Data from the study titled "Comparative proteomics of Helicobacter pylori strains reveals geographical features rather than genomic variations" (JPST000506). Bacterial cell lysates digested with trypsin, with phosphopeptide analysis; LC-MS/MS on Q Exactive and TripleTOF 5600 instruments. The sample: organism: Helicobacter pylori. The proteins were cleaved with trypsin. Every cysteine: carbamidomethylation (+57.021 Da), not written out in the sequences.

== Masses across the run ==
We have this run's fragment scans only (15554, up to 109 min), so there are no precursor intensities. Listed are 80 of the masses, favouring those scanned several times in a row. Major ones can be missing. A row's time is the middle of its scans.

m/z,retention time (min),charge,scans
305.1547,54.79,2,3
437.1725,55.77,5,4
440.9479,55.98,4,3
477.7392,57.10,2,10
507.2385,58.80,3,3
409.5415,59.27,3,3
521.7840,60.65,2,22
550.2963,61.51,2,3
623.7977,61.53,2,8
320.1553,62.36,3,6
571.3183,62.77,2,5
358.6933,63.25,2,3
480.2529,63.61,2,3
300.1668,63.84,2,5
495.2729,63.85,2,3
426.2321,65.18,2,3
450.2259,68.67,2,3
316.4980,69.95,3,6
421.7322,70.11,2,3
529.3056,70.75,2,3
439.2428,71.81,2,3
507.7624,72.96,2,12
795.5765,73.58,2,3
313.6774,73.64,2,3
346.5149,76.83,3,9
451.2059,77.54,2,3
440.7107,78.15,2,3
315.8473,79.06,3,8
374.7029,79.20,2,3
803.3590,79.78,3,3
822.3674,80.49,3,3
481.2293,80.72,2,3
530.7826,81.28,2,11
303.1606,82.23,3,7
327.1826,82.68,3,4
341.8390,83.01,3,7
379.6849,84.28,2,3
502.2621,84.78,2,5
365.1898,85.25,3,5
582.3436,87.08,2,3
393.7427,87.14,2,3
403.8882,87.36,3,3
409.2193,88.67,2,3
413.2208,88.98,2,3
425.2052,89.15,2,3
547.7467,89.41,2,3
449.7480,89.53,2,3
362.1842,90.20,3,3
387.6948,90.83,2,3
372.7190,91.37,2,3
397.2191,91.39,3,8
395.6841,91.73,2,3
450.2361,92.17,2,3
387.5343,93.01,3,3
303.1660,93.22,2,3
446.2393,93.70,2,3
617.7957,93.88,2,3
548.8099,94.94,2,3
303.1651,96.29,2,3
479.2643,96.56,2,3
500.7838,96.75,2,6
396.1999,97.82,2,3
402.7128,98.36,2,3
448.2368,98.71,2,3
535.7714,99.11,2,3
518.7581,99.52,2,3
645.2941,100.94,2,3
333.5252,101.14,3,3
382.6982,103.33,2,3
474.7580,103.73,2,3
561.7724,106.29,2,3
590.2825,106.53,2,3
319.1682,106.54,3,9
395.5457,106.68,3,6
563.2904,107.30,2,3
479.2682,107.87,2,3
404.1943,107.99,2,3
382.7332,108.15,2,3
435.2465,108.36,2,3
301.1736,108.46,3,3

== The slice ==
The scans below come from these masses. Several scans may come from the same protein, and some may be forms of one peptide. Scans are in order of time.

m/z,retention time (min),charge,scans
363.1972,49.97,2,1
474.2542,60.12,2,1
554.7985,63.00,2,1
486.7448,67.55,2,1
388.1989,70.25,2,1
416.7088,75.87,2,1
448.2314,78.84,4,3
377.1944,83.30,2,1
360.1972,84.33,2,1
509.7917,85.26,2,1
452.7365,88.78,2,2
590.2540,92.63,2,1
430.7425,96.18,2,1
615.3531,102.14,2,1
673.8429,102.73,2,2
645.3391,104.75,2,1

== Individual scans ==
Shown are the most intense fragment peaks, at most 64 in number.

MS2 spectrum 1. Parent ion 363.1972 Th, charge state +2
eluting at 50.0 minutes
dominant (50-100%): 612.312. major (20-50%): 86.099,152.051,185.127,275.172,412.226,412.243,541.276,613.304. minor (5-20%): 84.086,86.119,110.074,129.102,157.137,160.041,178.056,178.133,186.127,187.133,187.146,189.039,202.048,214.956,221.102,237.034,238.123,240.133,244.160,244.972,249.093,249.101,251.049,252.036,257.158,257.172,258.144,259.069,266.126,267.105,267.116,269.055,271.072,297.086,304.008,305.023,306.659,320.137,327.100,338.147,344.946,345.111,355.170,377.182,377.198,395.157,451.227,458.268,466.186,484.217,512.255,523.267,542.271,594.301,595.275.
Ion assignments: none made
Interpretation: no confident match

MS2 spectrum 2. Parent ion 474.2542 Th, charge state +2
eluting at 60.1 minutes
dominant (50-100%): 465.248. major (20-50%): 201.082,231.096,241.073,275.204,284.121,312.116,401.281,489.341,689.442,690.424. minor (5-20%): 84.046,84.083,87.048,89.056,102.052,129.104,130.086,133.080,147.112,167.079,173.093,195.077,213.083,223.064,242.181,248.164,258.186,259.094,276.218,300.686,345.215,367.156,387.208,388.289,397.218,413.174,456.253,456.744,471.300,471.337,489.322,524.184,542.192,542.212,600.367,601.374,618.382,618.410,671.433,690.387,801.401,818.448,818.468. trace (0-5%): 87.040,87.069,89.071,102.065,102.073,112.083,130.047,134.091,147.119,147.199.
Ion assignments:
m/z 147.112: y1
m/z 275.204: y2
m/z 388.289: y3
m/z 489.341: y4
m/z 618.382: y5
m/z 345.215: y6^2
m/z 818.468: y7
m/z 259.094: b2
m/z 801.401: b7
m/z 129.104: y1-H2O
m/z 130.086: y1-NH3
m/z 258.186: y2-NH3
m/z 471.337: y4-H2O
m/z 600.367: y5-H2O
m/z 300.686: y5-H2O^2
m/z 312.116: b3-H2O
m/z 542.212: b5-H2O
m/z 102.052: a1
m/z 231.096: a2
m/z 465.248: precursor-H2O^2
m/z 84.046: imm. E-H2O
m/z 84.083: imm. K-NH3
Interpretation: EEAETIKK 0.98

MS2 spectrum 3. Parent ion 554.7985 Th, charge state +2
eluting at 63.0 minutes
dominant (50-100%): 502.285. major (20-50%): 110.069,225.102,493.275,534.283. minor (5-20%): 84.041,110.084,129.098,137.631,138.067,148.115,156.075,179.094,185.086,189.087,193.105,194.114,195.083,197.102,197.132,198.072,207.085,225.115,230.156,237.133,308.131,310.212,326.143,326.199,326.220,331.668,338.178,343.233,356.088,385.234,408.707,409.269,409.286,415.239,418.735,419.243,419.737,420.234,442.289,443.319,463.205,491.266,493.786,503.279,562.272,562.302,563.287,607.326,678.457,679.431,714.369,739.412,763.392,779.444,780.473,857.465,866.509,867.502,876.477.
Ion assignments: none made
Interpretation: no confident match

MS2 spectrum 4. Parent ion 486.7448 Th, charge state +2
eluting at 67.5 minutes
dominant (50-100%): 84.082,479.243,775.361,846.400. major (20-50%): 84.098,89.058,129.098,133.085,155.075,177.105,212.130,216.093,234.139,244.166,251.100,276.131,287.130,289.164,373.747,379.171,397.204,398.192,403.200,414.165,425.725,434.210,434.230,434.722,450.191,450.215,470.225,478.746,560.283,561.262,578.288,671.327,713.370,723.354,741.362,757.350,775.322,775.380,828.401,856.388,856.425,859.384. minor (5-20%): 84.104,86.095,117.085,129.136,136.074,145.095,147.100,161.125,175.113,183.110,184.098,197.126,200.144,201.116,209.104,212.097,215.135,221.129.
Ion assignments: none made
Interpretation: no confident match

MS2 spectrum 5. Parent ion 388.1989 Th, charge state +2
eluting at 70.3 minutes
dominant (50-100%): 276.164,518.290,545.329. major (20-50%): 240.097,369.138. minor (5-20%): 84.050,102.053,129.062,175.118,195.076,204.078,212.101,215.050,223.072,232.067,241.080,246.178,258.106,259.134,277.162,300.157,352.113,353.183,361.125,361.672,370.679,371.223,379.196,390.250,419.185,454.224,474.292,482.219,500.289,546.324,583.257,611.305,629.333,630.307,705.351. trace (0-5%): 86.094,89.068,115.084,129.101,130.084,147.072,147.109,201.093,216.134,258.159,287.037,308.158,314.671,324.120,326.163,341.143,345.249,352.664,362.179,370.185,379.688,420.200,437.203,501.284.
Ion assignments:
m/z 147.109: y1
m/z 276.164: y2
m/z 518.290: y4
m/z 258.106: b3
m/z 129.101: y1-H2O
m/z 130.084: y1-NH3
m/z 259.134: y2-NH3
m/z 500.289: y4-H2O
m/z 501.284: y4-NH3
m/z 629.333: y6-NH3
m/z 314.671: y6-H2O^2
m/z 240.097: b3-H2O
m/z 482.219: b5-H2O
m/z 102.053: a1
m/z 379.196: precursor-H2O^2
m/z 379.688: precursor-NH3^2
Interpretation: EGAKNEK 0.30

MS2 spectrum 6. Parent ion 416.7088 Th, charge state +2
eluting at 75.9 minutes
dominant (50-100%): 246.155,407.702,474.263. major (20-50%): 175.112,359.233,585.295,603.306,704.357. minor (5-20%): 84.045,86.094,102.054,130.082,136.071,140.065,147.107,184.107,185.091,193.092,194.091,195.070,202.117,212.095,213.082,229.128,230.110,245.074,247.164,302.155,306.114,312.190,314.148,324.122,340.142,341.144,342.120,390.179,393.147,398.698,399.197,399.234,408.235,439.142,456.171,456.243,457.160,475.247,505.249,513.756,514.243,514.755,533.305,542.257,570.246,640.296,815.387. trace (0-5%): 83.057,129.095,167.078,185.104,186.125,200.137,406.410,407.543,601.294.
Ion assignments:
m/z 175.112: y1
m/z 246.155: y2
m/z 359.233: y3
m/z 474.263: y4
m/z 603.306: y5
m/z 302.155: y5^2
m/z 704.357: y6
m/z 230.110: b2
m/z 229.128: y2-NH3
m/z 456.243: y4-H2O
m/z 585.295: y5-H2O
m/z 212.095: b2-H2O
m/z 213.082: b2-NH3
m/z 341.144: b3-H2O
m/z 342.120: b3-NH3
m/z 456.171: b4-H2O
m/z 457.160: b4-NH3
m/z 570.246: b5-NH3
m/z 640.296: b6-H2O
m/z 202.117: a2
m/z 407.702: precursor-H2O^2
m/z 245.074: int. ED
m/z 84.045: imm. E-H2O
m/z 86.094: imm. L/I
m/z 102.054: imm. E
Interpretation: QTEDLAR 0.99

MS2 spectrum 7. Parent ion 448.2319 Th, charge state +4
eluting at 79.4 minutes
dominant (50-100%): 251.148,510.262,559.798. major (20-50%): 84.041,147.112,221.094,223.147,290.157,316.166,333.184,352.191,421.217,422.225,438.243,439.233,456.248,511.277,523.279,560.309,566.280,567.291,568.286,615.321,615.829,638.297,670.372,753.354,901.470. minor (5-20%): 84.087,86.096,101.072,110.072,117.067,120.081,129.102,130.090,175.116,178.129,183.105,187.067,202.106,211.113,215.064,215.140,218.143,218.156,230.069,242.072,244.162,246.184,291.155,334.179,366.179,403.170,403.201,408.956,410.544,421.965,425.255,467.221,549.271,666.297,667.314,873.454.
Ion assignments:
m/z 147.112: y1
m/z 246.184: y2
m/z 567.291: y10^2
m/z 511.277: y13^3
m/z 615.321: b10^2
m/z 410.544: b10^3
m/z 129.102: y1-H2O
m/z 130.090: y1-NH3
m/z 86.096: imm. L/I
m/z 101.072: imm. Q
Interpretation: EEERIQAKNMLN(deam)SVK 0.25; or DSTKHNLVNLYAESAK 0.10; or EEERIQAKN(deam)MLNSVK 0.10

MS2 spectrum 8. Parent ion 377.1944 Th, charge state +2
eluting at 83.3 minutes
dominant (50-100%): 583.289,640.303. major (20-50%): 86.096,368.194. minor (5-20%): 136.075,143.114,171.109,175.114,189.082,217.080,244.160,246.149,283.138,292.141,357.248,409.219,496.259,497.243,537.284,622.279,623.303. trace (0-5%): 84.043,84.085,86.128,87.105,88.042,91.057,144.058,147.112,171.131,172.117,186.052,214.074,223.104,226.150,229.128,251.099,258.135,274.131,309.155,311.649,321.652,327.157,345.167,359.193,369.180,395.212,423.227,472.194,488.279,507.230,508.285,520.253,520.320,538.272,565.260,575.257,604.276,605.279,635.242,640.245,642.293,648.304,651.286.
Ion assignments:
m/z 175.114: y1
m/z 246.149: y2
m/z 409.219: y3
m/z 496.259: y4
m/z 583.289: y5
m/z 292.141: y5^2
m/z 640.303: y6
m/z 171.109: b2
m/z 258.135: b3
m/z 345.167: b4
m/z 229.128: y2-NH3
m/z 565.260: y5-H2O
m/z 283.138: y5-H2O^2
m/z 622.279: y6-H2O
m/z 311.649: y6-H2O^2
m/z 327.157: b4-H2O
m/z 143.114: a2
m/z 368.194: precursor-H2O^2
m/z 223.104: int. SY-CO
m/z 251.099: int. SY
m/z 86.096: imm. L/I
m/z 136.075: imm. Y
Interpretation: LGSSYAR 0.99

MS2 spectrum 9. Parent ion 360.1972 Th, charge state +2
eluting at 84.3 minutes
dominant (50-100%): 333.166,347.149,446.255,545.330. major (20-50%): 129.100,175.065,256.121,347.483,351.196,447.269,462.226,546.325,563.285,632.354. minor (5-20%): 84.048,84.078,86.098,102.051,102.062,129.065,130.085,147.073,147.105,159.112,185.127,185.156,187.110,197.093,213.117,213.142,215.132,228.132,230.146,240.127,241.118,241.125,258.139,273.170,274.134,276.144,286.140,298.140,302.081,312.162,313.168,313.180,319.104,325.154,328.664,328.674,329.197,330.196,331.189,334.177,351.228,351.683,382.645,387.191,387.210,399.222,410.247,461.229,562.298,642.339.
Ion assignments:
m/z 147.105: y1
m/z 276.144: y2
m/z 333.166: y3
m/z 446.255: y4
m/z 545.330: y5
m/z 273.170: y5^2
m/z 632.354: y6
m/z 175.065: b2
m/z 274.134: b3
m/z 387.210: b4
m/z 129.100: y1-H2O
m/z 130.085: y1-NH3
m/z 258.139: y2-H2O
m/z 256.121: b3-H2O
m/z 147.073: a2
m/z 351.196: precursor-H2O^2
m/z 351.683: precursor-NH3^2
m/z 399.222: int. VLGE
m/z 84.078: imm. K-NH3
m/z 86.098: imm. L/I
m/z 102.051: imm. E
m/z 546.325: y5+i
Interpretation: SSVLGEK 0.98

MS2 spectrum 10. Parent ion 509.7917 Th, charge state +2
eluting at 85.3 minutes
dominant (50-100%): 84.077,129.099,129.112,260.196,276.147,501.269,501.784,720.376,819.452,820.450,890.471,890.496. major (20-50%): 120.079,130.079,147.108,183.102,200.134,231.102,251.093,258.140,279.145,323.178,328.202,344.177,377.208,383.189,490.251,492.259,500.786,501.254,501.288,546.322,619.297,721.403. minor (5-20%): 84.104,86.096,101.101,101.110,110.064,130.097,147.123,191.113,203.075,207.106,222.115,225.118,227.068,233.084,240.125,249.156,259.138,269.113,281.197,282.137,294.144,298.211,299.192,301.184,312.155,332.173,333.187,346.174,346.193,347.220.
Ion assignments:
m/z 147.108: y1
m/z 276.147: y2
m/z 377.208: y3
m/z 619.297: y5
m/z 720.376: y6
m/z 819.452: y7
m/z 890.471: y8
m/z 200.134: b2
m/z 129.099: y1-H2O
m/z 258.140: y2-H2O
m/z 259.138: y2-NH3
m/z 281.197: b3-H2O
m/z 101.110: a1
m/z 500.786: precursor-H2O^2
m/z 501.288: precursor-NH3^2
m/z 344.177: int. TEL
m/z 84.077: imm. K-NH3
m/z 86.096: imm. L/I
m/z 820.450: y7+i
Interpretation: KAVTELTEK 0.99

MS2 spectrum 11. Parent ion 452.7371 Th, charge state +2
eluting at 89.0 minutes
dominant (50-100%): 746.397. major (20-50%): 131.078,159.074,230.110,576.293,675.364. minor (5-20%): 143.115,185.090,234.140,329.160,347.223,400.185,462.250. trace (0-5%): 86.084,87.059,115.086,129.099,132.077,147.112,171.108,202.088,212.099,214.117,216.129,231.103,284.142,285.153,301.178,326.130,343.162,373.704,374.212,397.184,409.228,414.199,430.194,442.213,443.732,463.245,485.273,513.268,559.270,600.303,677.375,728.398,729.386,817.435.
Ion assignments:
m/z 147.112: y1
m/z 234.140: y2
m/z 347.223: y3
m/z 462.250: y4
m/z 576.293: y5
m/z 675.364: y6
m/z 746.397: y7
m/z 373.704: y7^2
m/z 817.435: y8
m/z 409.228: y8^2
m/z 159.074: b2
m/z 230.110: b3
m/z 129.099: y1-H2O
m/z 216.129: y2-H2O
m/z 559.270: y5-NH3
m/z 728.398: y7-H2O
m/z 729.386: y7-NH3
m/z 212.099: b3-H2O
m/z 131.078: a2
m/z 443.732: precursor-H2O^2
m/z 143.115: int. AV-CO
m/z 171.108: int. AV
m/z 214.117: int. VN
m/z 285.153: int. AVN
m/z 343.162: int. NDL
m/z 400.185: int. AVND
m/z 430.194: int. NDLS
m/z 374.212: y7^2+i
m/z 463.245: y4+i
Interpretation: SAAVNDLSK 0.99

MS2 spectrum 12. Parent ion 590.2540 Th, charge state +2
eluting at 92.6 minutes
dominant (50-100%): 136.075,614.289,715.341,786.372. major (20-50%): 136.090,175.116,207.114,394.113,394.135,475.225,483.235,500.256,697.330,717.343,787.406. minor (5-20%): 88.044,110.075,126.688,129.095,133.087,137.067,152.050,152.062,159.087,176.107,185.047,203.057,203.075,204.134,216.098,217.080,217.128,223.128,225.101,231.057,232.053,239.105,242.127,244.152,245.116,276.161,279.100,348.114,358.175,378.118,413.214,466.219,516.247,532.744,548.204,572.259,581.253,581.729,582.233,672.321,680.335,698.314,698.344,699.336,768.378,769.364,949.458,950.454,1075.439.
Ion assignments:
m/z 175.116: y1
m/z 276.161: y2
m/z 413.214: y3
m/z 500.256: y4
m/z 614.289: y5
m/z 715.341: y6
m/z 358.175: y6^2
m/z 786.372: y7
m/z 949.458: y8
m/z 475.225: y8^2
m/z 532.744: y9^2
m/z 231.057: b2
m/z 394.135: b3
m/z 483.235: y4-NH3
m/z 697.330: y6-H2O
m/z 698.314: y6-NH3
m/z 768.378: y7-H2O
m/z 769.364: y7-NH3
m/z 466.219: y8-H2O^2
m/z 548.204: b5-H2O
m/z 203.057: a2
m/z 581.253: precursor-H2O^2
m/z 581.729: precursor-NH3^2
m/z 216.098: int. TN
m/z 279.100: int. DY
m/z 136.075: imm. Y
m/z 582.233: precursor-NH3^2+i
m/z 698.344: y6-H2O+i
m/z 950.454: y8+i
Interpretation: DDYATNSHTR 0.99

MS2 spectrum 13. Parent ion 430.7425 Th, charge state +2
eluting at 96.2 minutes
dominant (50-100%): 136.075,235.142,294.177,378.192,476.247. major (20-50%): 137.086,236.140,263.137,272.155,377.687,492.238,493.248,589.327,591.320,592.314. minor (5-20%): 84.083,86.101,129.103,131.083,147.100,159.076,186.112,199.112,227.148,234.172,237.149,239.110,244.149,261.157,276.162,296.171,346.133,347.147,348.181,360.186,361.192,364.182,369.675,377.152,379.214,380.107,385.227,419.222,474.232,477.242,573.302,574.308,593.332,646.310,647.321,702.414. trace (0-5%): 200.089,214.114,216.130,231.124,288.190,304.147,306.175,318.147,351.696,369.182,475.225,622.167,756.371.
Ion assignments:
m/z 348.181: y3
m/z 419.222: y4
m/z 476.247: y5
m/z 589.327: y6
m/z 702.414: y7
m/z 159.076: b2
m/z 272.155: b3
m/z 129.103: y1-H2O
m/z 216.130: y2-H2O
m/z 131.083: a2
m/z 84.083: imm. K-NH3
m/z 477.242: y5+i
Interpretation: SAILGANSK 0.99

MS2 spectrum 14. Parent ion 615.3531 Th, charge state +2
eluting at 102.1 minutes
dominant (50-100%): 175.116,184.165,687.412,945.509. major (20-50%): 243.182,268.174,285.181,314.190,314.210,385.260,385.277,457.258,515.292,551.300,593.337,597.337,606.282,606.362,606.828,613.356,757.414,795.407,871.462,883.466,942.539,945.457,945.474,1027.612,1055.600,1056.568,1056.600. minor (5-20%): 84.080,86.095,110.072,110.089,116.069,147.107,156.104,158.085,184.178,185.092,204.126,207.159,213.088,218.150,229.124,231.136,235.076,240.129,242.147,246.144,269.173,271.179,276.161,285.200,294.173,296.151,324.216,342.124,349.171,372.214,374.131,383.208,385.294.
Ion assignments:
m/z 175.116: y1
m/z 687.412: y6
m/z 945.509: y8
m/z 551.300: y9^2
m/z 285.200: b2
m/z 757.414: b6
m/z 871.462: b7
m/z 1055.600: b9
m/z 271.179: y2-NH3
m/z 285.181: y5-NH3^2
m/z 268.174: b2-NH3
m/z 606.828: precursor-NH3^2
m/z 84.080: imm. K-NH3
m/z 86.095: imm. L/I
m/z 269.173: b2-NH3+i
m/z 1056.600: b9+i
Interpretation: KREETLNALR 0.99

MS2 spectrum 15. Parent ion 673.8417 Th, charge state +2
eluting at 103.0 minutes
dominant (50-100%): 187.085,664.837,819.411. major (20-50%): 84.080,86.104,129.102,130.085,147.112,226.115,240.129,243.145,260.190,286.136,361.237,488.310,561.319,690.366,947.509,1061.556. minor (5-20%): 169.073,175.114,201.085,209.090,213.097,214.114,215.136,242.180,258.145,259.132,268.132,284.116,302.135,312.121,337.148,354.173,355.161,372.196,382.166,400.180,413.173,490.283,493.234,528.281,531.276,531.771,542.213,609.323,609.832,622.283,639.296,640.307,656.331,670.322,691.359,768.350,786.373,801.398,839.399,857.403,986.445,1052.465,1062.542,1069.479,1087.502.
Ion assignments:
m/z 147.112: y1
m/z 260.190: y2
m/z 361.237: y3
m/z 490.283: y4
m/z 561.319: y5
m/z 690.366: y6
m/z 819.411: y7
m/z 947.509: y8
m/z 1061.556: y9
m/z 531.276: y9^2
m/z 609.323: y11^2
m/z 286.136: b3
m/z 400.180: b4
m/z 528.281: b5
m/z 786.373: b7
m/z 857.403: b8
m/z 986.445: b9
m/z 1087.502: b10
m/z 129.102: y1-H2O
m/z 130.085: y1-NH3
m/z 801.398: y7-H2O
m/z 268.132: b3-H2O
m/z 382.166: b4-H2O
m/z 639.296: b6-H2O
m/z 640.307: b6-NH3
m/z 768.350: b7-H2O
m/z 839.399: b8-H2O
m/z 1069.479: b10-H2O
m/z 258.145: a3
m/z 664.837: precursor-H2O^2
m/z 201.085: int. EA
m/z 215.136: int. TI
m/z 243.145: int. NK
m/z 302.135: int. AET
m/z 84.080: imm. K-NH3
m/z 531.771: y9^2+i
m/z 609.832: y11^2+i
m/z 691.359: y6+i
m/z 1062.542: y9+i
Interpretation: EGVNKEEAETIK 0.99

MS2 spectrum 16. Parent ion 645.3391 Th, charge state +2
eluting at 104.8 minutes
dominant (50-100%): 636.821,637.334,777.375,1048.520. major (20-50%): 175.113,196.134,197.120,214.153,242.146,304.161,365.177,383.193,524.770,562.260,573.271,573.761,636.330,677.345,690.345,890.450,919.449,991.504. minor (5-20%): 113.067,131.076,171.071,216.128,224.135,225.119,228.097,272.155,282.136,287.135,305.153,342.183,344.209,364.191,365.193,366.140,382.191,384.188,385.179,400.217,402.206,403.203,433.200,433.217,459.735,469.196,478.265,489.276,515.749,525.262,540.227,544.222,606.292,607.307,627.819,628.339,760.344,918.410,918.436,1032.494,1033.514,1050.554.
Ion assignments:
m/z 175.113: y1
m/z 304.161: y2
m/z 433.200: y3
m/z 562.260: y4
m/z 690.345: y5
m/z 777.375: y6
m/z 890.450: y7
m/z 991.504: y8
m/z 1048.520: y9
m/z 524.770: y9^2
m/z 242.146: b2
m/z 400.217: b4
m/z 287.135: y2-NH3
m/z 544.222: y4-H2O
m/z 760.344: y6-NH3
m/z 515.749: y9-H2O^2
m/z 224.135: b2-H2O
m/z 225.119: b2-NH3
m/z 282.136: b3-NH3
m/z 383.193: b4-NH3
m/z 214.153: a2
m/z 636.330: precursor-H2O^2
m/z 636.821: precursor-NH3^2
m/z 272.155: int. LGT
m/z 637.334: precursor-NH3^2+i
Interpretation: QLGTISKEEER 0.99

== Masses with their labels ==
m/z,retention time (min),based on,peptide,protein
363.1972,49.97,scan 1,no label,-
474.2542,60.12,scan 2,EEAETIKK,rplL
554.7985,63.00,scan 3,no label,-
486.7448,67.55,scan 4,no label,-
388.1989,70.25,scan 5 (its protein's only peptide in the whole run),EGAKNEK (only a guess),"Recombination protein F (A0AAD1G3N7), if the peptide is right (rests on one peptide)"
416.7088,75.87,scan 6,QTEDLAR,a variant or close relative of ParB/RepB/Spo0J family partition protein (A0A438ZE14)
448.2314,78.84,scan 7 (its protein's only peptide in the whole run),EEERIQAKNMLN(deam)SVK (only a guess),"glmS, if the peptide is right (rests on one peptide)"
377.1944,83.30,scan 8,LGSSYAR,gyrB
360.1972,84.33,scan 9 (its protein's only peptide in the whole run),SSVLGEK,ABC transporter permease (A0A0L6D7V0) (rests on one peptide)
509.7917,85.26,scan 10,KAVTELTEK,Neuraminyllactose-binding hemagglutinin (A0A7G1HMQ8)
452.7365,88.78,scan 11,SAAVNDLSK,cagA
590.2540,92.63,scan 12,DDYATNSHTR,cagA
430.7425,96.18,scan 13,SAILGANSK,nadA
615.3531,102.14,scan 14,KREETLNALR,Lipoprotein (A0AAE7TS54)
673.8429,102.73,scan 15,EGVNKEEAETIK,rplL
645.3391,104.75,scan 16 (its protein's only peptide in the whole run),QLGTISKEEER,glmS (rests on one peptide)

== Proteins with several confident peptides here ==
- Scans 2 and 15: 2 peptides of Large ribosomal subunit protein bL12 (rplL, P55834). These scans cover residues 101-113 of its 125 residues.
- Scans 11 and 12: 2 peptides of Cytotoxin associated protein A (cagA, Q60FQ7). These scans cover residues 982-990 and 1056-1065 of its 1182 residues.